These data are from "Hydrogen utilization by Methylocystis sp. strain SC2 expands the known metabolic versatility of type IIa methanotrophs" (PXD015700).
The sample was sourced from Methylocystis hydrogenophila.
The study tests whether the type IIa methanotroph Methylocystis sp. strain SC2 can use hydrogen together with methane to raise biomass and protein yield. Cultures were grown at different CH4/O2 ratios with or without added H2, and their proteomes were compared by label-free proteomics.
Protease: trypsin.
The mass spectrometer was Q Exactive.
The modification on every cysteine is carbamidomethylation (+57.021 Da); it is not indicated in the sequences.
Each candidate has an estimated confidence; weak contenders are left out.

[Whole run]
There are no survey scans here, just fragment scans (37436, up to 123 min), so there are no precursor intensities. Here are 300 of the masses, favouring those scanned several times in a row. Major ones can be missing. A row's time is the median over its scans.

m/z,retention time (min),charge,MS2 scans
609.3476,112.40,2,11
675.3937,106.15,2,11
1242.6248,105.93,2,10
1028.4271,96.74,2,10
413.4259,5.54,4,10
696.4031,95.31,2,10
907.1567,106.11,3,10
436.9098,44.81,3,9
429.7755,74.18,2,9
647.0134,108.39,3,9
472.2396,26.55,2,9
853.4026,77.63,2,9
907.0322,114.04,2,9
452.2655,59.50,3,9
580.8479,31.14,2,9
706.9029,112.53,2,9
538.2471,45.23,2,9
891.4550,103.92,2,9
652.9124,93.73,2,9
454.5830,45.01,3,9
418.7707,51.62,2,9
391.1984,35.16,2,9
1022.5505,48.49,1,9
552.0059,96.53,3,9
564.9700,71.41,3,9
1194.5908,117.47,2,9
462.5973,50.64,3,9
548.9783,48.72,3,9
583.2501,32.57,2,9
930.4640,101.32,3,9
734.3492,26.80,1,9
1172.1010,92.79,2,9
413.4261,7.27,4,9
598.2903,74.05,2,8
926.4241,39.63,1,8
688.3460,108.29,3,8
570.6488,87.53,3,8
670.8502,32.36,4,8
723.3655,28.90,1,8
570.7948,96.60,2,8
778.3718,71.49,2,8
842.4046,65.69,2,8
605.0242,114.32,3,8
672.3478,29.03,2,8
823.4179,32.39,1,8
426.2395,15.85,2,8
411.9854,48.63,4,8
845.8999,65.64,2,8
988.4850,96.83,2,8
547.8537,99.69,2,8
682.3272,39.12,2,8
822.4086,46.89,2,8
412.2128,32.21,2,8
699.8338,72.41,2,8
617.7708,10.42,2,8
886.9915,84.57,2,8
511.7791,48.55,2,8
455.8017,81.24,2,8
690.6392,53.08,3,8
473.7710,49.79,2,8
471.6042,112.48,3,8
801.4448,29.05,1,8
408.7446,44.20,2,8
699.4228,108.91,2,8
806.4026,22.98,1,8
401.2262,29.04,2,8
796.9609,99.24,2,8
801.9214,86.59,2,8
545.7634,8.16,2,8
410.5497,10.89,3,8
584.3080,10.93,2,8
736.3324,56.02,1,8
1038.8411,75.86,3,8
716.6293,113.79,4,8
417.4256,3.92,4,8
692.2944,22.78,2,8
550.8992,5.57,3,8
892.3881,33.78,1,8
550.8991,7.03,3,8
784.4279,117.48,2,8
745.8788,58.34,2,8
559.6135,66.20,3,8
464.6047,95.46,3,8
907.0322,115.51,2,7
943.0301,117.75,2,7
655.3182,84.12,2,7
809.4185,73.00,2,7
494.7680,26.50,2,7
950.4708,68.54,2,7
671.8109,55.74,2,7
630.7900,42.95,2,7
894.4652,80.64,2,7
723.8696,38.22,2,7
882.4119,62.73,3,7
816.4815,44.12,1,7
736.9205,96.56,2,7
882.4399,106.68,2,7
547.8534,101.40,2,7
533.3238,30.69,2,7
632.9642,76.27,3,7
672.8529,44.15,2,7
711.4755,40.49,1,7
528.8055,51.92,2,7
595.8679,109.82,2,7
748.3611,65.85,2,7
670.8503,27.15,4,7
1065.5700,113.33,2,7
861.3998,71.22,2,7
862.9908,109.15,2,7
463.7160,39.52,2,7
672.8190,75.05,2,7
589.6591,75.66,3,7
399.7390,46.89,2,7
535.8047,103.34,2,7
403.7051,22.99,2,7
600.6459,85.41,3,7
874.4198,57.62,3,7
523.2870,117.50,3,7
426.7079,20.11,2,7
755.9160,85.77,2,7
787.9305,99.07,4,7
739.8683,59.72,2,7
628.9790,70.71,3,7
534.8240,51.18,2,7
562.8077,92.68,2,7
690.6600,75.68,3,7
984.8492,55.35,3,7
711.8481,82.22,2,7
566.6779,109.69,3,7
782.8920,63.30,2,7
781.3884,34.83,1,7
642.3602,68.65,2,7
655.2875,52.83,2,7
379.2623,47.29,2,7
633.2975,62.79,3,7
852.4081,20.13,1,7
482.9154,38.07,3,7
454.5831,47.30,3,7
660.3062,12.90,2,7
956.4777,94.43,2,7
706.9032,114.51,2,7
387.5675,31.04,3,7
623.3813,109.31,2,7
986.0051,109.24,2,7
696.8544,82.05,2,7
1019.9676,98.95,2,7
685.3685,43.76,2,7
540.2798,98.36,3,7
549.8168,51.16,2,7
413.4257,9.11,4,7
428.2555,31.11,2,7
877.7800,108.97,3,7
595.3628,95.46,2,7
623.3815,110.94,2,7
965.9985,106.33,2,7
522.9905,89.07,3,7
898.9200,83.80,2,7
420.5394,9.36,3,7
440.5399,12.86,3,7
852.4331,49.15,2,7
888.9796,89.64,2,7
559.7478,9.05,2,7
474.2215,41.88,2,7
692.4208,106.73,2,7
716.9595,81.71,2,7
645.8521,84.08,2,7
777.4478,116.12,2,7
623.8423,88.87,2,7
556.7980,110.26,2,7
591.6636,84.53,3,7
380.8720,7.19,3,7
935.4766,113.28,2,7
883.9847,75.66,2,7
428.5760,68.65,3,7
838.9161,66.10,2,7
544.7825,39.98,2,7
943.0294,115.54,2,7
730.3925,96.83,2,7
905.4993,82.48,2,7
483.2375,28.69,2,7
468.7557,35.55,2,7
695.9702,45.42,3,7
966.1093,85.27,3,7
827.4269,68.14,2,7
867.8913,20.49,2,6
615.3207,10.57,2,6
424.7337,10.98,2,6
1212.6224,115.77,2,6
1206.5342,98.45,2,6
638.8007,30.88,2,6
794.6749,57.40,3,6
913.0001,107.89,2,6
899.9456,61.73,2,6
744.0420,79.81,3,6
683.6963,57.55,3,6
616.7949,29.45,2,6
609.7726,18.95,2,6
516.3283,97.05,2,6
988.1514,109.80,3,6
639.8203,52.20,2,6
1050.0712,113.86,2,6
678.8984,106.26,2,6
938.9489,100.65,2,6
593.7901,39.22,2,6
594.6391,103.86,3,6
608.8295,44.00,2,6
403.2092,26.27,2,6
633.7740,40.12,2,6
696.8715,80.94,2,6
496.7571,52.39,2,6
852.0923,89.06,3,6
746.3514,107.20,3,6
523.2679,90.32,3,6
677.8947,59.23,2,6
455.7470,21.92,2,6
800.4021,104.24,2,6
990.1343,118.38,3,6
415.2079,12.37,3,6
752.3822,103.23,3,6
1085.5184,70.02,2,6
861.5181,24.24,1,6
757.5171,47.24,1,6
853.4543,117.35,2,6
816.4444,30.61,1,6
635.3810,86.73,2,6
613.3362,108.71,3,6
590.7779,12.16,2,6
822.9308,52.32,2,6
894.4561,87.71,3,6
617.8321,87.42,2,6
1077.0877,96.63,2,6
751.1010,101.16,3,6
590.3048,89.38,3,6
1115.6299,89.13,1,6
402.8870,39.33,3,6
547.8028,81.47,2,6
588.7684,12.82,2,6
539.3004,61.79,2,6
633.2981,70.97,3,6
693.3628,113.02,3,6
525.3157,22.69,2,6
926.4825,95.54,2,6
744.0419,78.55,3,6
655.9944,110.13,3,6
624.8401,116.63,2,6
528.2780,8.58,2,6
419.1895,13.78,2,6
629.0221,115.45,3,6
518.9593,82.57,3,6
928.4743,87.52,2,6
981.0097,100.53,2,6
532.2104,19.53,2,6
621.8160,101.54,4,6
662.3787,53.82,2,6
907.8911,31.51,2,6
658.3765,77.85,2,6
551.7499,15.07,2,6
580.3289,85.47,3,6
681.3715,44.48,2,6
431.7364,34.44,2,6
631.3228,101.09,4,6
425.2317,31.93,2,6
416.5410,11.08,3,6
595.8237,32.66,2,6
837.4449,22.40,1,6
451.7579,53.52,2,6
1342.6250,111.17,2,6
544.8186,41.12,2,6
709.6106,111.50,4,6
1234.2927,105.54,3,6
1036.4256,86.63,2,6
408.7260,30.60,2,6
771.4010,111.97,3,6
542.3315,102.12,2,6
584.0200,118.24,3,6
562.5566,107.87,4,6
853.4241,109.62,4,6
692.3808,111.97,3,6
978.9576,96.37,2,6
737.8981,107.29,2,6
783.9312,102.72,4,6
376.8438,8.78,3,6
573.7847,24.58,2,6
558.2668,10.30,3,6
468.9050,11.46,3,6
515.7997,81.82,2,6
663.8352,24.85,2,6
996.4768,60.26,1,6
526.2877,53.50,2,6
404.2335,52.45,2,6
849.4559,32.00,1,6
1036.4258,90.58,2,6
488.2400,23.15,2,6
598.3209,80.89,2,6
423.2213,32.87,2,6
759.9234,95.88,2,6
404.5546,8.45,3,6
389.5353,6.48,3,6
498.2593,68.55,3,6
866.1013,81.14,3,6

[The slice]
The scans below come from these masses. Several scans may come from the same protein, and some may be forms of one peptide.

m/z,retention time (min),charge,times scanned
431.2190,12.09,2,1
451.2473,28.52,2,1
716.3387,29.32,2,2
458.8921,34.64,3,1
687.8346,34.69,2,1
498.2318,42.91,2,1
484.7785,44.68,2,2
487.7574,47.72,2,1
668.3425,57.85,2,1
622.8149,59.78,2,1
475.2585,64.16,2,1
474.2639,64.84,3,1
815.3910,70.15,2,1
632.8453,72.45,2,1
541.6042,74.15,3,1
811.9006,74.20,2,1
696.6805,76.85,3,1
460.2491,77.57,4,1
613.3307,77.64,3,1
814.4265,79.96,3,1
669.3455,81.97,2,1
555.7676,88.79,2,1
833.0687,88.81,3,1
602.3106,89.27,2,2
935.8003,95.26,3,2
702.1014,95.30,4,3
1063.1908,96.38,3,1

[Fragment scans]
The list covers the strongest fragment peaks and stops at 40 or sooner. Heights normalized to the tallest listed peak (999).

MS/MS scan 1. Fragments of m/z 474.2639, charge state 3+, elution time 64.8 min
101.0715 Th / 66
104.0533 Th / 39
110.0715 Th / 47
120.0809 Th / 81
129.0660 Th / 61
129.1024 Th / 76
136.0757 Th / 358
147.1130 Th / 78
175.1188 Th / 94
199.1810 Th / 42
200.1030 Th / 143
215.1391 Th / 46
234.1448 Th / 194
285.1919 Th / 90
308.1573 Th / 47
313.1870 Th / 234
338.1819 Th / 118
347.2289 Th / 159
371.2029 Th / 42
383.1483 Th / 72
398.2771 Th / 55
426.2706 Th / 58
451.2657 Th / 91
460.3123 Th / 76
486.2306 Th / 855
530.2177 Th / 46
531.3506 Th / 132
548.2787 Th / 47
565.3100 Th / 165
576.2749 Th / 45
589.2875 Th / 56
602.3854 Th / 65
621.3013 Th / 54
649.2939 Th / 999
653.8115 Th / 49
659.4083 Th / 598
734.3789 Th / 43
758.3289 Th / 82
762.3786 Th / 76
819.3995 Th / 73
Peak assignments: y1 +K at 147.1130, y2 +S at 234.1448, y3 +I at 347.2289, y4 +L at 460.3123, y5 +A at 531.3506, y6 +A at 602.3854, y7 +G at 659.4083, b3 +RVD at 371.2029, b4 +D at 486.2306, b5 +Y at 649.2939, b6 +I at 762.3786, b7 +G at 819.3995, y1-H2O at 129.1024, b2-NH3²⁺ at 120.0809, a5 at 621.3013, a6 at 734.3789, int(GA-CO) at 101.0715, int(GA) at 129.0660, int(GAA) at 200.1030, int(IGAA) at 313.1870, Imm-Y at 136.0757
Interpretation: RVDDYIGAALISK
Reliability: almost certain
Alternative assignments: nothing close
From: O-methyltransferase (EHO51_10945, A0A3G8M7Q1, Methylocystis rosea)

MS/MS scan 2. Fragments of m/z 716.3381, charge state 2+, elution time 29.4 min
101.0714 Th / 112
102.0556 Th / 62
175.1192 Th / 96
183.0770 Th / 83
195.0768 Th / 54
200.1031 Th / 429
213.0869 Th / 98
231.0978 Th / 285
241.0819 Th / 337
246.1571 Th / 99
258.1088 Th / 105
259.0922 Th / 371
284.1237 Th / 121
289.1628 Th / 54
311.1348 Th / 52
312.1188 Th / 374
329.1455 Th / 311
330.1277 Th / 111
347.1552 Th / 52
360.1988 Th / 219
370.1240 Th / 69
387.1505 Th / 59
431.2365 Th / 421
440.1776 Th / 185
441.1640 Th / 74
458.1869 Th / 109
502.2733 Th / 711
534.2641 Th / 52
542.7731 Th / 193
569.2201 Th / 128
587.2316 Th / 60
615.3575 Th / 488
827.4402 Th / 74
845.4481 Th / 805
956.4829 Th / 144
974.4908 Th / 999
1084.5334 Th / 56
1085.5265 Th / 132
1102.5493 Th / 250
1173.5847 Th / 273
Peak assignments: y1 +R at 175.1192, y2 +A at 246.1571, y3 +N at 360.1988, y4 +A at 431.2365, y5 +A at 502.2733, y6 +L at 615.3575, y8 +ET at 845.4481, y9 +E at 974.4908, y10 +Q at 1102.5493, y11 +A at 1173.5847, b2 +EE at 259.0922, b3 +A at 330.1277, b4 +Q at 458.1869, b5 +E at 587.2316, y8-H2O at 827.4402, y9-H2O at 956.4829, y10-H2O at 1084.5334, y10-NH3 at 1085.5265, y10-H2O²⁺ at 542.7731, b2-H2O at 241.0819, b3-H2O at 312.1188, b4-H2O at 440.1776, b4-NH3 at 441.1640, b5-H2O at 569.2201, a1 at 102.0556, a2 at 231.0978, int(AQ) at 200.1031, int(QE) at 258.1088, int(EAQ-H2O) at 311.1348, int(EAQ) at 329.1455, int(QEE) at 387.1505, Imm-Q at 101.0714
Interpretation: EEAQEETLAANAR
Reliability: almost certain
Alternative assignments: nothing close
From: O-methyltransferase (EHO51_10945, A0A3G8M7Q1, Methylocystis rosea)

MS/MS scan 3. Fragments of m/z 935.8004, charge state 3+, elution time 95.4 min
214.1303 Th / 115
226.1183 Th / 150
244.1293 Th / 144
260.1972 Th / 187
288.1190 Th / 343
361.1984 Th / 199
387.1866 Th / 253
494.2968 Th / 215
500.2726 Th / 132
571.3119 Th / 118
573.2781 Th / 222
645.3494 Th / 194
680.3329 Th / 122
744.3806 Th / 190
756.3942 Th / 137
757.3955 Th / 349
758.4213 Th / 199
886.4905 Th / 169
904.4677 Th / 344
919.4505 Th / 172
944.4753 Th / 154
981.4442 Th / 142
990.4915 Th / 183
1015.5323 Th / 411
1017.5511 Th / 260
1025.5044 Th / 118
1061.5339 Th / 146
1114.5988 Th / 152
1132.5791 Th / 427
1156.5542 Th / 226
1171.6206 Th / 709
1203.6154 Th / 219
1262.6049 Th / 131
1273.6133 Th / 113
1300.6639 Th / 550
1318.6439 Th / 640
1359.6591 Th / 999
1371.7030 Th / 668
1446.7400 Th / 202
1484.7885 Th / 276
Peak assignments: nothing assigned
Interpretation: unknown

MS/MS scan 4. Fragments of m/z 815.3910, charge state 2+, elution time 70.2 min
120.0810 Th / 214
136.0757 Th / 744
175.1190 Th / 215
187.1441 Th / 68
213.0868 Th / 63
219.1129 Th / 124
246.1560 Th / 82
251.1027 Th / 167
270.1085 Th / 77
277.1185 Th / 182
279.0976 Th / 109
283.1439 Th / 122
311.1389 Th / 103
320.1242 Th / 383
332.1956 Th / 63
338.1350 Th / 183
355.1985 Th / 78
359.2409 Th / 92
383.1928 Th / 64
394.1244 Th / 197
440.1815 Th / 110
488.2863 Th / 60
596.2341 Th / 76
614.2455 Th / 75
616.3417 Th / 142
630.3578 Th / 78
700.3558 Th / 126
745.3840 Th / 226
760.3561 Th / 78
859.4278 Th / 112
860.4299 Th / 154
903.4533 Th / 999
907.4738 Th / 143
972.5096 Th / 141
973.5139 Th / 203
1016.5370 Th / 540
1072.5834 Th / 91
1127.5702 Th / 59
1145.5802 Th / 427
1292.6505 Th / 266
Peak assignments: y1 +R at 175.1190, y3 +AI at 359.2409, y4 +Q[+0.9840] at 488.2863, y5 +Q at 616.3417, y6 +E at 745.3840, y8 +SA at 903.4533, y9 +L at 1016.5370, y10 +E at 1145.5802, y11 +F at 1292.6505, b3 +SSY at 338.1350, b5 +FE at 614.2455, y10-H2O at 1127.5702, b3-H2O at 320.1242, b5-H2O at 596.2341, int(SY) at 251.1027, int(FE) at 277.1185, int(YF-CO) at 283.1439, int(YF) at 311.1389, int(YFE) at 440.1815, Imm-F at 120.0810, Imm-Y at 136.0757
Interpretation: SSYFELSAEQQ[+0.9840]AIR
Reliability: highly likely
Alternative assignments: SSYFELSAEQ[+0.9840]QAIR, less likely
From: Acyl-CoA dehydrogenase (EHO51_11180, A0A3G8M5X9, Methylocystis rosea)

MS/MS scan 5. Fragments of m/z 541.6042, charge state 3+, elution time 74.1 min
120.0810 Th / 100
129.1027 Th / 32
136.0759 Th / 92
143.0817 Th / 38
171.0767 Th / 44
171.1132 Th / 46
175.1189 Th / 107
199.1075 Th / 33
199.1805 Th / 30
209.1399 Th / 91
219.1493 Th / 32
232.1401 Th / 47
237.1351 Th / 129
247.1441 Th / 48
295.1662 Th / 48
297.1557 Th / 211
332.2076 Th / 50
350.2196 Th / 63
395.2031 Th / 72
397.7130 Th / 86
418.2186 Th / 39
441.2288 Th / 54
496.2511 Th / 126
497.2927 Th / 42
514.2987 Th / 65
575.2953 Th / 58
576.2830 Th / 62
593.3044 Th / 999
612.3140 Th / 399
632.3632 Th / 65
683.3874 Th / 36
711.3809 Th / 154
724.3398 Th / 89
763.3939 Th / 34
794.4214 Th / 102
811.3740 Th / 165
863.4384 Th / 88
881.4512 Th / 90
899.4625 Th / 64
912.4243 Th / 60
Peak assignments: y1 +R at 175.1189, y2 +G at 232.1401, y3 +Y at 395.2031, y4 +T at 496.2511, y5 +P at 593.3044, y5²⁺ at 297.1557, y6 +M at 724.3398, y7 +S at 811.3740, y8 +T at 912.4243, b2 +HV at 237.1351, b3 +L at 350.2196, b5 +FD at 612.3140, b6 +V at 711.3809, b8 +TS at 899.4625, y5-H2O at 575.2953, y5-NH3 at 576.2830, b3-H2O at 332.2076, b7-H2O at 794.4214, b7-H2O²⁺ at 397.7130, b8-H2O at 881.4512, b8-H2O²⁺ at 441.2288, a2 at 209.1399, a6 at 683.3874, int(PT-CO) at 171.1132, int(PT) at 199.1075, Imm-F at 120.0810, Imm-Y at 136.0759
Interpretation: HVLFDVTSMPTYGR
Reliability: almost certain
Alternative assignments: nothing close
From: Cysteine--tRNA ligase (cysS, A0ABX6EGA6, Methylocystis rosea)

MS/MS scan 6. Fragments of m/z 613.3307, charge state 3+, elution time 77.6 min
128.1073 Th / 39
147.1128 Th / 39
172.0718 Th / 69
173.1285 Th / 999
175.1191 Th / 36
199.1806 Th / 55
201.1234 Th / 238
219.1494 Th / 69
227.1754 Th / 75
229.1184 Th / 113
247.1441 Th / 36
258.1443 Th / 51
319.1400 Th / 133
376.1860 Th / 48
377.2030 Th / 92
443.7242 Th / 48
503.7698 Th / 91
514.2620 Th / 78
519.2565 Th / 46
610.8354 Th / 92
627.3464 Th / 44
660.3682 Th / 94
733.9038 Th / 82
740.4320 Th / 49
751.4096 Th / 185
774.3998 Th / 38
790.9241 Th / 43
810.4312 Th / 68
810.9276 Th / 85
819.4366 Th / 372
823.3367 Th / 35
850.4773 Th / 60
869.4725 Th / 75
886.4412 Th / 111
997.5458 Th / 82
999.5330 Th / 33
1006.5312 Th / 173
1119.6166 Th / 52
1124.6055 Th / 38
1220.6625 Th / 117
Peak assignments: y1 +K at 147.1128, y3 +TE at 377.2030, y4 +H at 514.2620, y5 +L at 627.3464, y6 +L at 740.4320, y7 +E at 869.4725, y8 +H at 1006.5312, y8²⁺ at 503.7698, y9 +I at 1119.6166, y10 +T at 1220.6625, y10²⁺ at 610.8354, y11²⁺ +V at 660.3682, y12²⁺ +F at 733.9038, y13²⁺ +N at 790.9241, y14²⁺ +G at 819.4366, b2 +SL at 201.1234, b3 +G at 258.1443, b5 +NF at 519.2565, y14-H2O²⁺ at 810.4312, y14-NH3²⁺ at 810.9276, a2 at 173.1285, int(GN) at 172.0718, int(LL-CO) at 199.1806, int(FV-CO) at 219.1494, int(LL) at 227.1754, int(FV) at 247.1441, int(GNF) at 319.1400
Interpretation: SLGNFVTIHELLHTEK
Reliability: almost certain
Alternative assignments: nothing close
From: Cysteine--tRNA ligase (cysS, A0ABX6EGA6, Methylocystis rosea)

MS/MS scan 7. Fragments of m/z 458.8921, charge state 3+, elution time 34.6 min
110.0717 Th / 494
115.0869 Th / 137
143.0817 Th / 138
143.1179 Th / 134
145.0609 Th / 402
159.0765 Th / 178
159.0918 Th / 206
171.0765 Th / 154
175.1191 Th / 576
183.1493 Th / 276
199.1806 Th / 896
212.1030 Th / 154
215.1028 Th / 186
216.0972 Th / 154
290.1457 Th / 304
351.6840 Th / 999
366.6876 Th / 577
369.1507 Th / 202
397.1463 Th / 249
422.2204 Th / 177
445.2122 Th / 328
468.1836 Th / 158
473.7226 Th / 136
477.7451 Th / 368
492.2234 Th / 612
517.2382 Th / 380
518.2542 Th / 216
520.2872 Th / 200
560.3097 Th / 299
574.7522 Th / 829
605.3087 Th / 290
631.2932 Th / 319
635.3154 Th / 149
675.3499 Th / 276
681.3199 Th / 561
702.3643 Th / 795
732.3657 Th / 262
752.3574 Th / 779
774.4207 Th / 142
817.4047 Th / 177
Peak assignments: y1 +R at 175.1191, y2 +D at 290.1457, y4 +VE at 518.2542, y5 +Y at 681.3199, y6 +A at 752.3574, y7²⁺ +H at 445.2122, y8²⁺ +G at 473.7226, y9²⁺ +S at 517.2382, y10²⁺ +D at 574.7522, y11²⁺ +L at 631.2932, b6-H2O at 605.3087, a2 at 199.1806, int(SG) at 145.0609, int(DSGH) at 397.1463, Imm-H at 110.0717
Interpretation: LLDSGHAYVEDR
Reliability: almost certain
Alternative assignments: nothing close
From: Cysteine--tRNA ligase (cysS, A0ABX6EGA6, Methylocystis rosea)

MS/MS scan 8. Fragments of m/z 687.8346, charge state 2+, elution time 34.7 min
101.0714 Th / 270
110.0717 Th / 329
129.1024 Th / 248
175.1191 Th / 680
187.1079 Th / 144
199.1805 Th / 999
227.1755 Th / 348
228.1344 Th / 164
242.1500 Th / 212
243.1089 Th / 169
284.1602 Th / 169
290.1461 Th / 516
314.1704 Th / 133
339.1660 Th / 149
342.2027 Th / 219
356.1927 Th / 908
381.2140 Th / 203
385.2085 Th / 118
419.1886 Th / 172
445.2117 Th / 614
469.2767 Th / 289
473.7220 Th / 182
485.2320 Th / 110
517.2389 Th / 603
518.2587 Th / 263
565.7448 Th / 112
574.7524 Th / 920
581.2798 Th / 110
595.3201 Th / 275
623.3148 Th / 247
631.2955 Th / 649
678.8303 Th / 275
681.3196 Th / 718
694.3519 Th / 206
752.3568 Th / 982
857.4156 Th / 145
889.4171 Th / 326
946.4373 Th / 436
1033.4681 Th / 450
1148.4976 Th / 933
The same neutral mass as scan 7, at another charge and at about the same time. Shared peaks include scan 7's y4, y5, y6, y7²⁺, y8²⁺, y9²⁺, y10²⁺ and y11²⁺.
Peak assignments: y1 +R at 175.1191, y2 +D at 290.1461, y3 +E at 419.1886, y4 +V at 518.2587, y5 +Y at 681.3196, y6 +A at 752.3568, y7 +H at 889.4171, y7²⁺ at 445.2117, y8 +G at 946.4373, y8²⁺ at 473.7220, y9 +S at 1033.4681, y9²⁺ at 517.2389, y10 +D at 1148.4976, y10²⁺ at 574.7524, y11²⁺ +L at 631.2955, b2 +LL at 227.1755, b3 +D at 342.2027, b6 +SGH at 623.3148, b7 +A at 694.3519, b8 +Y at 857.4156, y10-H2O²⁺ at 565.7448, a2 at 199.1805, a6 at 595.3201, p-H2O²⁺ at 678.8303, Imm-H at 110.0717
Interpretation: LLDSGHAYVEDR
Reliability: almost certain
Alternative assignments: nothing close
From: Cysteine--tRNA ligase (cysS, A0ABX6EGA6, Methylocystis rosea)

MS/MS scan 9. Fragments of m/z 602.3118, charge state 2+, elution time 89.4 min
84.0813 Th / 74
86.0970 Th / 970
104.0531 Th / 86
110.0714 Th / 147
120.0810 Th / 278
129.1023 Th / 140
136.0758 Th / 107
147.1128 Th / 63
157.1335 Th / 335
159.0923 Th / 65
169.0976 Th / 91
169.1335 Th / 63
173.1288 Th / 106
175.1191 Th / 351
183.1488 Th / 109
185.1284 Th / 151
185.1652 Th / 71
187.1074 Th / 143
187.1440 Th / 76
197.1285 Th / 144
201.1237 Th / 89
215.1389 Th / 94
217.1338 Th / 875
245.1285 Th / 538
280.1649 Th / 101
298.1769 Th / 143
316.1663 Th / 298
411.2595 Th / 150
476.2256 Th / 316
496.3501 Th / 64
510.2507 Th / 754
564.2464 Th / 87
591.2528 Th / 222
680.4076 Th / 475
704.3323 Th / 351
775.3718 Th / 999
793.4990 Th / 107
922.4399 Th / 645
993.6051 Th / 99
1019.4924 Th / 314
Peak assignments: y1 +R at 175.1191, y3 +WD at 476.2256, y4 +D at 591.2528, y5 +L at 704.3323, y6 +A at 775.3718, y7 +F at 922.4399, y8 +P at 1019.4924, y8²⁺ at 510.2507, b2 +LA at 185.1284, a2 at 157.1335, int(AP) at 169.0976, int(PF-CO) at 217.1338, int(PF) at 245.1285, int(APF) at 316.1663, Imm-L/I at 86.0970, Imm-F at 120.0810, Imm-W at 159.0923
Interpretation: LAPFALDWDR
Reliability: almost certain
Alternative assignments: nothing close
From: Acyl-CoA dehydrogenase (EHO51_11180, A0A3G8M5X9, Methylocystis rosea)
Probably co-isolated: LPSILPPLTPR (2+, m/z 602.38): b3 at 298.1769, b4 at 411.2595, y6 at 680.4076, y9 at 993.6051

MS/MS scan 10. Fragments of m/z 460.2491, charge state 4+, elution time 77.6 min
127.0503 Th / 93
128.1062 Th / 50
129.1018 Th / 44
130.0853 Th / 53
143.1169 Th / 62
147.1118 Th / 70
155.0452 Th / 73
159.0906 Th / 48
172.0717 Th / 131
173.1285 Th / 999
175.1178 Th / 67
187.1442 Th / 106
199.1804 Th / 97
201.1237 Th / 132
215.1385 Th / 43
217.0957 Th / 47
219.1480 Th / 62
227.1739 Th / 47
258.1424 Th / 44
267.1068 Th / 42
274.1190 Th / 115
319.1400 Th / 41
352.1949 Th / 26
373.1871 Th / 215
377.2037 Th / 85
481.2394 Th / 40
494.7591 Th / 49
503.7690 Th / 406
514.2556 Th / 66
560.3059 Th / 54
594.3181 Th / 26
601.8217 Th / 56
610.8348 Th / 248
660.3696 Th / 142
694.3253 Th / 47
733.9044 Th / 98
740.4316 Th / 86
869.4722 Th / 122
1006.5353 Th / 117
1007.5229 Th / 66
The same neutral mass as scan 6, at another charge and at about the same time. Recurring here: scan 6's y4, y6, y7, y8, y8²⁺, y10²⁺, y11²⁺ and y12²⁺.
Peak assignments: y1 +K at 147.1118, y3 +TE at 377.2037, y4 +H at 514.2556, y6 +LL at 740.4316, y7 +E at 869.4722, y8 +H at 1006.5353, y8²⁺ at 503.7690, y9²⁺ +I at 560.3059, y10²⁺ +T at 610.8348, y11²⁺ +V at 660.3696, y12²⁺ +F at 733.9044, b2 +SL at 201.1237, b3 +G at 258.1424, y1-H2O at 129.1018, y1-NH3 at 130.0853, y8-H2O²⁺ at 494.7591, y10-H2O²⁺ at 601.8217, a2 at 173.1285, int(GN) at 172.0717, int(TI-CO) at 187.1442, int(LL-CO) at 199.1804, int(TI) at 215.1385, int(LL) at 227.1739, int(HE) at 267.1068, int(GNF) at 319.1400, int(TIH) at 352.1949, int(TIHE) at 481.2394
Interpretation: SLGNFVTIHELLHTEK
Reliability: almost certain
Alternative assignments: nothing close
From: Cysteine--tRNA ligase (cysS, A0ABX6EGA6, Methylocystis rosea)

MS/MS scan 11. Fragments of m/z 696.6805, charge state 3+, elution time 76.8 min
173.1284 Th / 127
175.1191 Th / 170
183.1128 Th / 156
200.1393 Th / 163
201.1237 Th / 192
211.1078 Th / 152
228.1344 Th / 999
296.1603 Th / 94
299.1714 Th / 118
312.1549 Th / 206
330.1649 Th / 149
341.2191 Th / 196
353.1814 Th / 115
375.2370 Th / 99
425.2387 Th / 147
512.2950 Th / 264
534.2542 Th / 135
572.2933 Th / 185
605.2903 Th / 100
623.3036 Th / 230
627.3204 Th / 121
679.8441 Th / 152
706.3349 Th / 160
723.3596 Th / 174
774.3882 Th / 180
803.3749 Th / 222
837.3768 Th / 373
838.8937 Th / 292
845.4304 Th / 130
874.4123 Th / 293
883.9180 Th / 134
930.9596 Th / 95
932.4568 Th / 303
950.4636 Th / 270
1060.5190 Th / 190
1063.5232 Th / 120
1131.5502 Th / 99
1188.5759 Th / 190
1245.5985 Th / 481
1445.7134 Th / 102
Peak assignments: y1 +R at 175.1191, y3 +SL at 375.2370, y4 +H at 512.2950, y5 +D at 627.3204, y6 +F at 774.3882, y7 +A at 845.4304, y8 +S at 932.4568, y9 +Q at 1060.5190, y10 +A at 1131.5502, y11 +G at 1188.5759, y12 +G at 1245.5985, y12²⁺ at 623.3036, y13²⁺ +L at 679.8441, y14 +S at 1445.7134, y14²⁺ at 723.3596, y15²⁺ +C at 803.3749, y16²⁺ +A at 838.8937, y17²⁺ +A at 874.4123, y18²⁺ +I at 930.9596, b2 +LN at 228.1344, b3 +I at 341.2191, b2-NH3 at 211.1078, a2 at 200.1393, int(SL-CO) at 173.1284, int(SL-H2O) at 183.1128, int(SL) at 201.1237, int(NIA) at 299.1714
Interpretation: LNIAACSLGGAQSAFDHSLR
Reliability: almost certain
Alternative assignments: nothing close
From: Acyl-CoA dehydrogenase (EHO51_11180, A0A3G8M5X9, Methylocystis rosea)
Probably co-isolated: DLTLIMTAGAGDSK (2+, m/z 696.85): b3 at 330.1649, y6 at 534.2542, y7 at 605.2903, y8 at 706.3349, y9 at 837.3768, y10 at 950.4636

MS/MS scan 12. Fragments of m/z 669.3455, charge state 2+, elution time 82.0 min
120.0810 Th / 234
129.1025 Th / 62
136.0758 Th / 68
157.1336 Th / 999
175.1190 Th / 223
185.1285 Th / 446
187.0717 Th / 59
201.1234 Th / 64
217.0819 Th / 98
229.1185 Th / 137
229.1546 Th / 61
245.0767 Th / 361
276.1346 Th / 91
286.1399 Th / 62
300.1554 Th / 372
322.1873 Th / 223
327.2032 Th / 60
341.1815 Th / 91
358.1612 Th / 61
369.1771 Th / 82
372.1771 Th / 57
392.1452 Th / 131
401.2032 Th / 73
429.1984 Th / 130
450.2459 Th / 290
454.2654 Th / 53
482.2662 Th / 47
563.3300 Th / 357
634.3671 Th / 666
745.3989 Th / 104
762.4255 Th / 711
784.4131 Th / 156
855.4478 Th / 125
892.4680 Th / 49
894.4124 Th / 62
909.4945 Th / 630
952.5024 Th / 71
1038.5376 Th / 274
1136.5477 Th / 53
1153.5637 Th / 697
Peak assignments: y1 +R at 175.1190, y2 +F at 322.1873, y3 +Q at 450.2459, y4 +L at 563.3300, y5 +A at 634.3671, y6 +Q at 762.4255, y7 +F at 909.4945, y8 +E at 1038.5376, y9 +D at 1153.5637, b2 +AL at 185.1285, b3 +D at 300.1554, b4 +E at 429.1984, y6-NH3 at 745.3989, y7-NH3 at 892.4680, y9-NH3 at 1136.5477, a2 at 157.1336, a4 at 401.2032, int(LD-CO) at 201.1234, int(DE-CO) at 217.0819, int(LD) at 229.1185, int(DE) at 245.0767, int(FQ) at 276.1346, int(LDE) at 358.1612, int(DEF) at 392.1452, Imm-F at 120.0810
Interpretation: ALDEFQALQFR
Reliability: almost certain
Alternative assignments: nothing close
From: Acyl-CoA dehydrogenase (EHO51_11180, A0A3G8M5X9, Methylocystis rosea)

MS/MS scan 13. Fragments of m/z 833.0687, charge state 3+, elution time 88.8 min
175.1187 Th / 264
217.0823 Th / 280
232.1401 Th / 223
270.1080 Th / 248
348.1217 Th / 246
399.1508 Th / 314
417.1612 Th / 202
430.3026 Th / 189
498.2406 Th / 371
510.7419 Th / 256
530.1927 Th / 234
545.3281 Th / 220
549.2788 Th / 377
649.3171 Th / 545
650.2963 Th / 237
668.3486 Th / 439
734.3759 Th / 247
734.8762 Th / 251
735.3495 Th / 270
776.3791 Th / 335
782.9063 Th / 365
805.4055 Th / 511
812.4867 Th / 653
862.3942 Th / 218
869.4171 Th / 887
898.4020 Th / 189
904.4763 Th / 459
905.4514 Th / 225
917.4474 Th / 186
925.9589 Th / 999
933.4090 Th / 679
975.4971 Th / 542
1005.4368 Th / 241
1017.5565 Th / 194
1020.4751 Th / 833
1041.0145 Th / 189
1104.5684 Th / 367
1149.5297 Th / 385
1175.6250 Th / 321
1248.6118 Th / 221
Peak assignments: y1 +R at 175.1187, y2 +G at 232.1401, y4 +HE at 498.2406, y6 +AV at 668.3486, y7 +H at 805.4055, y8 +V at 904.4763, y9 +I at 1017.5565, y11 +AS at 1175.6250, y14²⁺ +DNF at 776.3791, y16²⁺ +AD at 869.4171, y17²⁺ +L at 925.9589, y18²⁺ +V at 975.4971, y17-NH3²⁺ at 917.4474, b5-H2O at 530.1927, int(AEM[+15.9949]) at 348.1217
Interpretation: EAAEM[+15.9949]VLADDNFASIVHAVHEGR
Reliability: highly likely
Alternative assignments: nothing close
From: HAD family hydrolase (EHO51_05485, A0A3G8M4J1, Methylocystis rosea)

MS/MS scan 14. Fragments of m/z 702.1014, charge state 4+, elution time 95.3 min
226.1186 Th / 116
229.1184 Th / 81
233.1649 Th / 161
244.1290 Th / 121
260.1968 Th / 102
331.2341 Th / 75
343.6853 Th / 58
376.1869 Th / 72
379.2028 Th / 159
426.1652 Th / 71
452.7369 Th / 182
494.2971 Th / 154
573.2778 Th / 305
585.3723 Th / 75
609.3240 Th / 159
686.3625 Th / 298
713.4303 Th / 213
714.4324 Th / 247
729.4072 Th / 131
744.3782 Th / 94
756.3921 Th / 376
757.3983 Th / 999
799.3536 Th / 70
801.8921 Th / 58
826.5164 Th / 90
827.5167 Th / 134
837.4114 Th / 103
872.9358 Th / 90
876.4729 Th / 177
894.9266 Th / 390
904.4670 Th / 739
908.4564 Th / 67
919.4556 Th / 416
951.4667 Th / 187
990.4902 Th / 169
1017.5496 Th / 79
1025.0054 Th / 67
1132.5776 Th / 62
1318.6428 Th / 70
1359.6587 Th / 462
Peak assignments: nothing assigned
Interpretation: no peptide assigned

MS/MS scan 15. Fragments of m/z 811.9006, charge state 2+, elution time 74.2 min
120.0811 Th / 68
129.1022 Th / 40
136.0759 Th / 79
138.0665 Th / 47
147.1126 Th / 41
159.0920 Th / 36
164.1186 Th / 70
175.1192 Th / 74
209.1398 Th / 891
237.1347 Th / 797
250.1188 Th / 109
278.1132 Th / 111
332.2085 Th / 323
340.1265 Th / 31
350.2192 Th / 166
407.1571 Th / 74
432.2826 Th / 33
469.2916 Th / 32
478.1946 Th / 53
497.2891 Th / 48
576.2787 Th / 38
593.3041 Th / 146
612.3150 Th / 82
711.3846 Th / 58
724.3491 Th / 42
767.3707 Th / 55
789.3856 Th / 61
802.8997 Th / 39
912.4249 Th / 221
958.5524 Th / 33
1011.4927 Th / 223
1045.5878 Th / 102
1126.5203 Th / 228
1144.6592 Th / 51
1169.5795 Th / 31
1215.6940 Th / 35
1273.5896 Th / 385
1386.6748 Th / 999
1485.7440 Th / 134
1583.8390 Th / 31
Same neutral mass as scan 5, in a different charge state and at about the same time. Recurring here: that scan's b2, b3, b5, b6, y1, y5, y6 and y8.
Peak assignments: y1 +R at 175.1192, y5 at 593.3041, y6 +M at 724.3491, y8 +TS at 912.4249, y9 +V at 1011.4927, y10 +D at 1126.5203, y11 +F at 1273.5896, y12 +L at 1386.6748, y13 +V at 1485.7440, b2 +HV at 237.1347, b3 +L at 350.2192, b4 +F at 497.2891, b5 +D at 612.3150, b6 +V at 711.3846, y5-NH3 at 576.2787, b3-H2O at 332.2085, a2 at 209.1398, a4 at 469.2916, p-H2O²⁺ at 802.8997, Imm-F at 120.0811, Imm-Y at 136.0759
Interpretation: HVLFDVTSMPTYGR
Reliability: almost certain
Alternative assignments: nothing close
From: Cysteine--tRNA ligase (cysS, A0ABX6EGA6, Methylocystis rosea)

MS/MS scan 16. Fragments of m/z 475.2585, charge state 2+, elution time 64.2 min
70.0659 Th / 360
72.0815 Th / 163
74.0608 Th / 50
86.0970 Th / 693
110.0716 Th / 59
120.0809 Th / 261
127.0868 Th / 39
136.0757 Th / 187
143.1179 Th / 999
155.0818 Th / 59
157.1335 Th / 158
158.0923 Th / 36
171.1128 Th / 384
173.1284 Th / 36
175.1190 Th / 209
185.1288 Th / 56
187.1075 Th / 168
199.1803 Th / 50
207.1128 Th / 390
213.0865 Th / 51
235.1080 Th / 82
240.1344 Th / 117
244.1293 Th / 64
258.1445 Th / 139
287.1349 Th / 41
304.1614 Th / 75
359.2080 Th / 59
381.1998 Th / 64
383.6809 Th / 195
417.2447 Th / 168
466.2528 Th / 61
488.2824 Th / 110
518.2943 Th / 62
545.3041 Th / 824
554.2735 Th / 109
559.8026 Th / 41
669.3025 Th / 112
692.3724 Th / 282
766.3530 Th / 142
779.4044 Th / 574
Peak assignments: y1 +R at 175.1190, y2 +E at 304.1614, y3 +L at 417.2447, y4 +A at 488.2824, y5 +G at 545.3041, y6 +F at 692.3724, y7 +S at 779.4044, b2 +GL at 171.1128, b3 +S at 258.1445, y1-NH3 at 158.0923, y2-NH3 at 287.1349, y7-H2O²⁺ at 381.1998, b3-H2O at 240.1344, a2 at 143.1179, p-H2O²⁺ at 466.2528, int(AL-CO) at 157.1335, int(AL) at 185.1288, int(SF-CO) at 207.1128, int(SF) at 235.1080, Imm-L/I at 86.0970, Imm-F at 120.0809
Interpretation: GLSFGALER
Reliability: almost certain
Alternative assignments: nothing close
From: Acyl-CoA dehydrogenase (EHO51_11180, A0A3G8M5X9, Methylocystis rosea)

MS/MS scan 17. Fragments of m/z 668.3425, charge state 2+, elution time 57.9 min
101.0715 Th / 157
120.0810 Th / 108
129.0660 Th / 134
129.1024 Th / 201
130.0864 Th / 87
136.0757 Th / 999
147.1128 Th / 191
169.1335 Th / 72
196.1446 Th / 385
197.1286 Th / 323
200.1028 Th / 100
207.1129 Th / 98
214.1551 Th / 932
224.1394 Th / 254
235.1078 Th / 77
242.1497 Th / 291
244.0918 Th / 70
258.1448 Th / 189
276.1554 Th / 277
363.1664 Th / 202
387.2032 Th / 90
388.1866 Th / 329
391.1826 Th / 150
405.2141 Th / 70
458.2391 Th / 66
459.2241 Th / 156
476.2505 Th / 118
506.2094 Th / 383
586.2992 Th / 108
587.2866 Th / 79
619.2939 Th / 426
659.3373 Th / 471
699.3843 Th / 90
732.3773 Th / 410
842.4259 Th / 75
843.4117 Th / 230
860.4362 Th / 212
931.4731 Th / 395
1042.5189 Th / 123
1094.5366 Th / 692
Peak assignments: y1 +K at 147.1128, y2 +E at 276.1554, y3 +D at 391.1826, y4 +D at 506.2094, y5 +I at 619.2939, y6 +I at 732.3773, y7 +Q at 860.4362, y8 +A at 931.4731, y9 +Y at 1094.5366, b2 +QI at 242.1497, b3 +Y at 405.2141, b4 +A at 476.2505, y1-H2O at 129.1024, y1-NH3 at 130.0864, y2-H2O at 258.1448, y7-H2O at 842.4259, y7-NH3 at 843.4117, b2-H2O at 224.1394, b3-H2O at 387.2032, b3-NH3 at 388.1866, b4-H2O at 458.2391, b4-NH3 at 459.2241, b5-H2O at 586.2992, b5-NH3 at 587.2866, b6-H2O at 699.3843, b9-H2O at 1042.5189, a1 at 101.0715, a2 at 214.1551, p-H2O²⁺ at 659.3373, int(AQ) at 200.1028, int(YA-CO) at 207.1129, int(YA) at 235.1078, int(YAQ) at 363.1664, Imm-Y at 136.0757
Interpretation: QIYAQIIDDEK
Reliability: almost certain
Alternative assignments: nothing close
From: Large ribosomal subunit protein uL18 (rplR, A0A3G8M858, Methylocystis rosea)

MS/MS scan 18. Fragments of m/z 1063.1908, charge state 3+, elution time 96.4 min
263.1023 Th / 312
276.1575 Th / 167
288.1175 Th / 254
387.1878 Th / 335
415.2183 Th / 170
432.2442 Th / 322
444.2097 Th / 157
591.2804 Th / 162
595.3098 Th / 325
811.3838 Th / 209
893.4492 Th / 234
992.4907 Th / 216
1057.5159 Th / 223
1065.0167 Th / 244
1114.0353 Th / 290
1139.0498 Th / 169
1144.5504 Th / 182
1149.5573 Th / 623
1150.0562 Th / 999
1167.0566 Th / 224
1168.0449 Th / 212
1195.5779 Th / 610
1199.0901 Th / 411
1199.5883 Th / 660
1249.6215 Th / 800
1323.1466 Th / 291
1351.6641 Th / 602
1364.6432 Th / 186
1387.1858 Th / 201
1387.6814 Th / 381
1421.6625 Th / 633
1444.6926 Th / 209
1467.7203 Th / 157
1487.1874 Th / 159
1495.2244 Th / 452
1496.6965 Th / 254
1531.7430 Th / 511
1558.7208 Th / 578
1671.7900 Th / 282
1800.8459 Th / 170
Peak assignments: y2 +EK at 276.1575, y4 +GV at 432.2442, y5 +Y at 595.3098, y7 +SE at 811.3838, y10 +GYL at 1144.5504, y12 +GY at 1364.6432, y13 +G at 1421.6625, y14 +H at 1558.7208, y15 +L at 1671.7900, y18²⁺ +ALQ at 992.4907, y20²⁺ +NE at 1114.0353, y21²⁺ +A at 1149.5573, y22²⁺ +V at 1199.0901, y23²⁺ +T at 1249.6215, y24²⁺ +F at 1323.1466, y25²⁺ +G at 1351.6641, y26²⁺ +A at 1387.1858, y27²⁺ +D at 1444.6926, y28²⁺ +T at 1495.2244, b4 at 415.2183, p-NH3³⁺ at 1057.5159, int(TDA) at 288.1175, int(VTDA) at 387.1878, y21²⁺ 13C at 1150.0562, y22²⁺ 13C at 1199.5883, y26²⁺ 13C at 1387.6814
Interpretation: VVTDAGFTVANEALQLHGGYGYLSEYGVEK
Reliability: almost certain
Alternative assignments: nothing close
From: Acyl-CoA dehydrogenase (EHO51_11180, A0A3G8M5X9, Methylocystis rosea)

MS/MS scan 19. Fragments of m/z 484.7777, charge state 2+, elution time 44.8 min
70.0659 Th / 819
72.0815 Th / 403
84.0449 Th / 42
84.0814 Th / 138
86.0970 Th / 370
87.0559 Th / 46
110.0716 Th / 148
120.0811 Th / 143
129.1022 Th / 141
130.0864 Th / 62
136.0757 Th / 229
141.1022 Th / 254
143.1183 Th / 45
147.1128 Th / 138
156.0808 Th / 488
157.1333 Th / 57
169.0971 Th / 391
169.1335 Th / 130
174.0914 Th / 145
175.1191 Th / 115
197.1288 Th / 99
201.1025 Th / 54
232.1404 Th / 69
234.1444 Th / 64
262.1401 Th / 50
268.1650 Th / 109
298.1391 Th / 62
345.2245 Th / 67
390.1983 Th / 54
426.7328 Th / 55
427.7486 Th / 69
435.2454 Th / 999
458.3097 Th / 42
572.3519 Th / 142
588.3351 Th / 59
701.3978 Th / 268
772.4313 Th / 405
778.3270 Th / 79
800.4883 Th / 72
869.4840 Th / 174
Peak assignments: y1 +R at 175.1191, y2 +G at 232.1404, y3 +I at 345.2245, y4 +L at 458.3097, y5 +N at 572.3519, y6 +E at 701.3978, y7 +A at 772.4313, y8 +P at 869.4840, y8²⁺ at 435.2454, b2 +VP at 197.1288, b3 +A at 268.1650, y8-NH3²⁺ at 426.7328, a2 at 169.1335, int(PA-CO) at 141.1022, int(PA) at 169.0971, int(PAE) at 298.1391, Imm-P at 70.0659, Imm-V at 72.0815, Imm-E-H2O at 84.0449, Imm-L/I at 86.0970, Imm-N at 87.0559
Interpretation: VPAENLIGR
Reliability: almost certain
Alternative assignments: nothing close
From: a variant or close relative of Acyl-CoA dehydrogenase (EHO51_11180, A0A3G8M5X9, Methylocystis rosea)

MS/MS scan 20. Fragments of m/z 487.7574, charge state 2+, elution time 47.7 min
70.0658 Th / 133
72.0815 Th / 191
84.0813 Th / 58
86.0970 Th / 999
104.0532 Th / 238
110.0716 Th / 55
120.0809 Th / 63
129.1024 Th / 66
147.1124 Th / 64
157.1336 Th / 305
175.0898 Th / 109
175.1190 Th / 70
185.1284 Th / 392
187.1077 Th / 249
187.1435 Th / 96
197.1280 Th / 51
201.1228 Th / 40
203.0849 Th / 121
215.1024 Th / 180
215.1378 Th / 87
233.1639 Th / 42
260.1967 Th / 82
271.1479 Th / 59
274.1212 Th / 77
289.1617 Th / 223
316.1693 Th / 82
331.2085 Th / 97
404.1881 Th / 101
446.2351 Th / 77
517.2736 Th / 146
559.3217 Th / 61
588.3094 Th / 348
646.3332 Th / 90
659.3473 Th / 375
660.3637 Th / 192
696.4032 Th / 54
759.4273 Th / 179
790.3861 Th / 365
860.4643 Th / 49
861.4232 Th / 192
Peak assignments: y1 +R at 175.1190, y3 +GG at 289.1617, y4 +D at 404.1881, y5 +L at 517.2736, y6 +A at 588.3094, y7 +A at 659.3473, y8 +M at 790.3861, y9 +A at 861.4232, b2 +IA at 185.1284, b3 +M at 316.1693, a2 at 157.1336, int(AM-CO) at 175.0898, int(AM) at 203.0849, int(AMA) at 274.1212, Imm-L/I at 86.0970, Imm-M at 104.0532
Interpretation: IAMAALDGGR
Reliability: almost certain
Alternative assignments: nothing close
From: Acyl-CoA dehydrogenase (EHO51_11180, A0A3G8M5X9, Methylocystis rosea)

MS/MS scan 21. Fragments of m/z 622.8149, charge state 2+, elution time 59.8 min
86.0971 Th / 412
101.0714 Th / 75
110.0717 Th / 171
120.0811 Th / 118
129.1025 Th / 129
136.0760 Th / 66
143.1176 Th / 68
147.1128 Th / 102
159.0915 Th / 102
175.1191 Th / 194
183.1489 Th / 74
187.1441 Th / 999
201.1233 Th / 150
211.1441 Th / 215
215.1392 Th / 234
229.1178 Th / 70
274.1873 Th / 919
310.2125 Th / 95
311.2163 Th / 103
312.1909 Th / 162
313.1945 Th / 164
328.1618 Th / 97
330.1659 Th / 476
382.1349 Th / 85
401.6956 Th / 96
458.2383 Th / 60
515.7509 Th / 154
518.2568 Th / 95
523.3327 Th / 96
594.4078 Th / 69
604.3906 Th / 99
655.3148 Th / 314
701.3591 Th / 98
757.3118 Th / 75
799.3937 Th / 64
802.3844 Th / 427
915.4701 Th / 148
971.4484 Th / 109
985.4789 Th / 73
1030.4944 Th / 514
Peak assignments: y1 +R at 175.1191, y2 +V at 274.1873, y4 +ED at 518.2568, y5 +H at 655.3148, y5²⁺ at 328.1618, y6 +F at 802.3844, y6²⁺ at 401.6956, y7 +I at 915.4701, y7²⁺ at 458.2383, y8 +D at 1030.4944, y8²⁺ at 515.7509, b2 +TI at 215.1392, b3 +D at 330.1659, b8 at 971.4484, a2 at 187.1441, int(ID-CO) at 201.1233, int(ID) at 229.1178, int(HED) at 382.1349, Imm-L/I at 86.0971, Imm-H at 110.0717, Imm-F at 120.0811
Interpretation: TIDIFHEDVR
Reliability: almost certain
Alternative assignments: nothing close
From: Cysteine--tRNA ligase (cysS, A0ABX6EGA6, Methylocystis rosea)

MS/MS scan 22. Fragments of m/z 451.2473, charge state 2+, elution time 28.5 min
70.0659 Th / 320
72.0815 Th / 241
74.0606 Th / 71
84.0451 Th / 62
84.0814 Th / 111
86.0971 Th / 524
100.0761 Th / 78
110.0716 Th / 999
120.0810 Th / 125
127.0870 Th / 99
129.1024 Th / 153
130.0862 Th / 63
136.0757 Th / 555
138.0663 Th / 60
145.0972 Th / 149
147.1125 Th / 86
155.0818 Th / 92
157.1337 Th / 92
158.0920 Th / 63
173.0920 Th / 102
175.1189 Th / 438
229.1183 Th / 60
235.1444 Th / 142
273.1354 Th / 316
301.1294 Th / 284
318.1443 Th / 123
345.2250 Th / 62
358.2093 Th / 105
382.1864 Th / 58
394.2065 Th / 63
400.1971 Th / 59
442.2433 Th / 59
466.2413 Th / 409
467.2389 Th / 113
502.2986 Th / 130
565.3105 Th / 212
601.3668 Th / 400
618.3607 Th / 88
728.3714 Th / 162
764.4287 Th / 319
Peak assignments: y1 +K at 147.1125, y5 at 502.2986, y6 +V at 601.3668, y7 +Y at 764.4287, b2 +HY at 301.1294, b3 +V at 400.1971, y1-H2O at 129.1024, y1-NH3 at 130.0862, b3-H2O at 382.1864, a2 at 273.1354, p-H2O²⁺ at 442.2433, Imm-V at 72.0815, Imm-K-NH3 at 84.0814, Imm-L/I at 86.0971, Imm-H at 110.0716, Imm-Y at 136.0757
Interpretation: HYVLNGAK
Reliability: almost certain
Alternative assignments: nothing close
From: Acyl-CoA dehydrogenase (EHO51_11180, A0A3G8M5X9, Methylocystis rosea)

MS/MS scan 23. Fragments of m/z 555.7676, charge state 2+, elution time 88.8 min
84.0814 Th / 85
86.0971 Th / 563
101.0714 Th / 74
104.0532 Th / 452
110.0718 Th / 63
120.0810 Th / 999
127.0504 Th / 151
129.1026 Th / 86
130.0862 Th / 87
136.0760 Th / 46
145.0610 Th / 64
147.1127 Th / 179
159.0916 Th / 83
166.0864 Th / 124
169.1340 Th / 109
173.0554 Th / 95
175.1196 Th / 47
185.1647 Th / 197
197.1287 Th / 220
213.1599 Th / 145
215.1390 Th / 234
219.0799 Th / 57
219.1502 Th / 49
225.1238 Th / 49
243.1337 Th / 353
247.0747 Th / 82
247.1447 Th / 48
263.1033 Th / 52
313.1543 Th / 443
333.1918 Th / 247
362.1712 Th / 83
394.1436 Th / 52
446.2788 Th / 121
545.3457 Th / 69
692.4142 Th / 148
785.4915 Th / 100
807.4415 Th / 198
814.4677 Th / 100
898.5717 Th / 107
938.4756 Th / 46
Peak assignments: y1 +K at 147.1127, y2 +W at 333.1918, y3 +L at 446.2788, y4 +V at 545.3457, y5 +F at 692.4142, y6 +D at 807.4415, y7 +M at 938.4756, b2 +GD at 173.0554, y1-H2O at 129.1026, y1-NH3 at 130.0862, a2 at 145.0610, int(VL-CO) at 185.1647, int(VL) at 213.1599, int(DM-CO) at 219.0799, int(FV-CO) at 219.1502, int(DM) at 247.0747, int(FV) at 247.1447, int(DF) at 263.1033, int(DFV) at 362.1712, int(MDF) at 394.1436, Imm-K-NH3 at 84.0814, Imm-L/I at 86.0971, Imm-M at 104.0532, Imm-F at 120.0810, Imm-W at 159.0916
Interpretation: GDMDFVLWK
Reliability: almost certain
Alternative assignments: nothing close
From: Cysteine--tRNA ligase (cysS, A0ABX6EGA6, Methylocystis rosea)

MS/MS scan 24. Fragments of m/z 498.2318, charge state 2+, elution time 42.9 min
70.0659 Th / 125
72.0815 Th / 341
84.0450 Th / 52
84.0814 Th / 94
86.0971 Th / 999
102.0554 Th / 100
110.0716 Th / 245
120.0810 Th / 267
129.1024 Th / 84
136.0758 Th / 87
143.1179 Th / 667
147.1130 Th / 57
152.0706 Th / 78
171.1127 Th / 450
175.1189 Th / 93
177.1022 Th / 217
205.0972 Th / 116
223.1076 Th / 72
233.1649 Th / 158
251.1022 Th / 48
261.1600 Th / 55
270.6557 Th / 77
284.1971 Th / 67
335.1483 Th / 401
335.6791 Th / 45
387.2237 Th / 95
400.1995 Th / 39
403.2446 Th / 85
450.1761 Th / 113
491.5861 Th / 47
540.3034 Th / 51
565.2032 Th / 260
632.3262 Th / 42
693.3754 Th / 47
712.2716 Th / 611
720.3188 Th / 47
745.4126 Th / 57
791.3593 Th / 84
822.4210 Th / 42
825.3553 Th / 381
Peak assignments: y1 +R at 175.1189, y2 +C at 335.1483, y3 +D at 450.1761, y4 +D at 565.2032, y5 +F at 712.2716, y6 +I at 825.3553, b2 +AV at 171.1127, b3 +I at 284.1971, a2 at 143.1179, int(IF-CO) at 233.1649, int(IF) at 261.1600, Imm-V at 72.0815, Imm-L/I at 86.0971, Imm-F at 120.0810
Interpretation: AVIFDDCR
Reliability: almost certain
Alternative assignments: nothing close
From: Acyl-CoA dehydrogenase (EHO51_11180, A0A3G8M5X9, Methylocystis rosea)

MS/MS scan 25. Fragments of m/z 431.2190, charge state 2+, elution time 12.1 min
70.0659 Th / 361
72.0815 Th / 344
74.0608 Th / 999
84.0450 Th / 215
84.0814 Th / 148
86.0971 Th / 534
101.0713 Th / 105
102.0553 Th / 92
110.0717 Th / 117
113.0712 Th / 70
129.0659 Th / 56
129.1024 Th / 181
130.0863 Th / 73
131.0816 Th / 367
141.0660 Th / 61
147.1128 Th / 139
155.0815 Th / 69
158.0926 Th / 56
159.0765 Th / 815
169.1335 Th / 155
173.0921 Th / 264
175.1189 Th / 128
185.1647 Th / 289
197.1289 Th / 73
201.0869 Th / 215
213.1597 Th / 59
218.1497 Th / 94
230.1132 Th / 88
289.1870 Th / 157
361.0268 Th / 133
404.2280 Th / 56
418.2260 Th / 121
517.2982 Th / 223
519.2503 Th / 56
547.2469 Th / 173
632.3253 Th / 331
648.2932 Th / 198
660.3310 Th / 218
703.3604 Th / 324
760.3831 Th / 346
Peak assignments: y1 +K at 147.1128, y2 +A at 218.1497, y3 +A at 289.1870, y4 +E at 418.2260, y5 +V at 517.2982, y6 +D at 632.3253, y7 +A at 703.3604, y8 +G at 760.3831, b2 +TG at 159.0765, b3 +A at 230.1132, y1-H2O at 129.1024, y1-NH3 at 130.0863, b2-H2O at 141.0660, a1 at 74.0608, a2 at 131.0816, int(GA-CO) at 101.0713, int(GA) at 129.0659, int(EA-CO) at 173.0921, int(EA) at 201.0869, Imm-V at 72.0815, Imm-E-H2O at 84.0450, Imm-K-NH3 at 84.0814, Imm-E at 102.0553
Interpretation: TGADVEAAK
Reliability: almost certain
Alternative assignments: nothing close
From: Large ribosomal subunit protein uL18 (rplR, A0A3G8M858, Methylocystis rosea)

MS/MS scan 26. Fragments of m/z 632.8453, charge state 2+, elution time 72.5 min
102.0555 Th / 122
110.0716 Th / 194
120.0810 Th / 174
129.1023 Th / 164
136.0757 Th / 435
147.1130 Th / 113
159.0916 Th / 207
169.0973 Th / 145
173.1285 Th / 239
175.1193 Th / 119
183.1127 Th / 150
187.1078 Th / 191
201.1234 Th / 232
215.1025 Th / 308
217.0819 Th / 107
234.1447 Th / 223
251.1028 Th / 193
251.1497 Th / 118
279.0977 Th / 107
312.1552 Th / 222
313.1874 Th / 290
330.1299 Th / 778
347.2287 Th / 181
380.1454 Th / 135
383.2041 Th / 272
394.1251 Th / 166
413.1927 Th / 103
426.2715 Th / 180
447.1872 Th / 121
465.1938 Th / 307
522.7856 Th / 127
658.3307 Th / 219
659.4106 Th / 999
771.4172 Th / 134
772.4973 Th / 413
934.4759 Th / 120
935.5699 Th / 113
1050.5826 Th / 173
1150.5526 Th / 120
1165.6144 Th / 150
Against scan 1, the neutral mass is about 156.09 Da lighter. Recurring here: that scan's y1, y2, y3 and y7. Moved by the same mass: scan 1's b3 to 215.1025 (b2 here), b4 to 330.1299 (b3 here).
Peak assignments: y1 +K at 147.1130, y2 +S at 234.1447, y3 +I at 347.2287, y7 at 659.4106, y8 +I at 772.4973, y10 +DY at 1050.5826, y11 +D at 1165.6144, b2 +VD at 215.1025, b3 +D at 330.1299, y1-H2O at 129.1023, a2 at 187.1078, int(IS-CO) at 173.1285, int(IS-H2O) at 183.1127, int(IS) at 201.1234, int(DY-CO) at 251.1028, int(DY) at 279.0977, int(IGAA) at 313.1874, int(DDY) at 394.1251, Imm-Y at 136.0757
Interpretation: VDDYIGAALISK
Reliability: highly likely
Alternative assignments: nothing close
From: O-methyltransferase (EHO51_10945, A0A3G8M7Q1, Methylocystis rosea)

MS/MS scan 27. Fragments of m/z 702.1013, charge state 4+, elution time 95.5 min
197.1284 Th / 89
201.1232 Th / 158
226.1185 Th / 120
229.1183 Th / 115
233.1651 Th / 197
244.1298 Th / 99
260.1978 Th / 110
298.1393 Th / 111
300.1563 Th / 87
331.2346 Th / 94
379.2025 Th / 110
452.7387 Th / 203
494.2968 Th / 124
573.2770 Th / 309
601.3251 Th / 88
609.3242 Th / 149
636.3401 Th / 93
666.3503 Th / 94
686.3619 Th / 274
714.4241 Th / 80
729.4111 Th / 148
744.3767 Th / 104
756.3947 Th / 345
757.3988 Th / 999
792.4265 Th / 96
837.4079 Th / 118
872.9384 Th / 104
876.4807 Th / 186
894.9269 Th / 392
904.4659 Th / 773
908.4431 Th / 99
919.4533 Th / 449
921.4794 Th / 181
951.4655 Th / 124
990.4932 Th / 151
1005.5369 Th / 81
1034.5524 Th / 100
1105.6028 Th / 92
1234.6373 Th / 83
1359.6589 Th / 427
Peak assignments: nothing assigned
Interpretation: unassigned

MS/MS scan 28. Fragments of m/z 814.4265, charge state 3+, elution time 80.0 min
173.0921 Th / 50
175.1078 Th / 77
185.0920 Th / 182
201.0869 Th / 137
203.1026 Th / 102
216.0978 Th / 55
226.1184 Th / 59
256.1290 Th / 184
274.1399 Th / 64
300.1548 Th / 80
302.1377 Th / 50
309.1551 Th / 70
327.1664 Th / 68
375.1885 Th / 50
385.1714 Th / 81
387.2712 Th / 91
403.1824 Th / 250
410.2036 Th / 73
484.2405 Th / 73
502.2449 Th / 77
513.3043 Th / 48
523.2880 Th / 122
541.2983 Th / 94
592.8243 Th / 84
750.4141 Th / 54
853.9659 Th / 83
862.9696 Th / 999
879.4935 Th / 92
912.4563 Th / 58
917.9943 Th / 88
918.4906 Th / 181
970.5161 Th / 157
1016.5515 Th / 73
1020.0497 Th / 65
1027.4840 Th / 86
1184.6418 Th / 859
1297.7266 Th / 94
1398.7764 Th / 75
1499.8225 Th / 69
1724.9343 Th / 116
Peak assignments: nothing assigned
Interpretation: none found

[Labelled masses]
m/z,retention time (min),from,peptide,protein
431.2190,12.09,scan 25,TGADVEAAK,rplR
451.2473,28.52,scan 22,HYVLNGAK,Acyl-CoA dehydrogenase (A0A3G8M5X9)
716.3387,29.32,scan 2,EEAQEETLAANAR,O-methyltransferase (A0A3G8M7Q1)
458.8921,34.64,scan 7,LLDSGHAYVEDR,cysS
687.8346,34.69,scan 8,LLDSGHAYVEDR,cysS
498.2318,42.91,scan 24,AVIFDDCR,Acyl-CoA dehydrogenase (A0A3G8M5X9)
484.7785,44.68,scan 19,VPAENLIGR,a variant or close relative of Acyl-CoA dehydrogenase (A0A3G8M5X9)
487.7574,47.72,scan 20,IAMAALDGGR,Acyl-CoA dehydrogenase (A0A3G8M5X9)
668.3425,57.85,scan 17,QIYAQIIDDEK,rplR
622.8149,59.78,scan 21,TIDIFHEDVR,cysS
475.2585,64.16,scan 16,GLSFGALER,Acyl-CoA dehydrogenase (A0A3G8M5X9)
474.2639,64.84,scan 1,RVDDYIGAALISK,O-methyltransferase (A0A3G8M7Q1)
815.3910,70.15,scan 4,SSYFELSAEQQ[+0.9840]AIR (site uncertain),Acyl-CoA dehydrogenase (A0A3G8M5X9)
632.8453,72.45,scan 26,VDDYIGAALISK,O-methyltransferase (A0A3G8M7Q1)
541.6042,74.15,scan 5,HVLFDVTSMPTYGR,cysS
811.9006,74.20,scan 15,HVLFDVTSMPTYGR,cysS
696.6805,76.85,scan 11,LNIAACSLGGAQSAFDHSLR,Acyl-CoA dehydrogenase (A0A3G8M5X9)
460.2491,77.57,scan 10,SLGNFVTIHELLHTEK,cysS
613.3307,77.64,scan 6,SLGNFVTIHELLHTEK,cysS
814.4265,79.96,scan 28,unknown,-
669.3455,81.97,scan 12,ALDEFQALQFR,Acyl-CoA dehydrogenase (A0A3G8M5X9)
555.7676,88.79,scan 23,GDMDFVLWK,cysS
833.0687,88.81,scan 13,EAAEM[+15.9949]VLADDNFASIVHAVHEGR,HAD family hydrolase (A0A3G8M4J1)
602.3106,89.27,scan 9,LAPFALDWDR,Acyl-CoA dehydrogenase (A0A3G8M5X9)
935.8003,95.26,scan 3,unknown,-
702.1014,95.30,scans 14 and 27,unknown,-
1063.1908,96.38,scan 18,VVTDAGFTVANEALQLHGGYGYLSEYGVEK,Acyl-CoA dehydrogenase (A0A3G8M5X9)

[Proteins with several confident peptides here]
- Scans 1, 2 and 26: 3 peptides of O-methyltransferase (EHO51_10945, A0A3G8M7Q1, Methylocystis rosea). These scans cover residues 9-34 of its 222 residues.
- Scans 4, 9, 11, 12, 16, 18, 19, 20, 22 and 24: 10 peptides of Acyl-CoA dehydrogenase (EHO51_11180, A0A3G8M5X9, Methylocystis rosea) or of its close relatives.
- Scans 5, 6, 7, 8, 10, 15, 21 and 23: 5 peptides of Cysteine--tRNA ligase (cysS, A0ABX6EGA6, Methylocystis rosea). These scans cover residues 98-107, 140-165, 188-196 and 282-297 of its 527 residues.
- Scans 17 and 25: 2 peptides of Large ribosomal subunit protein uL18 (rplR, A0A3G8M858, Methylocystis rosea). These scans cover residues 37-47 and 67-75 of its 120 residues.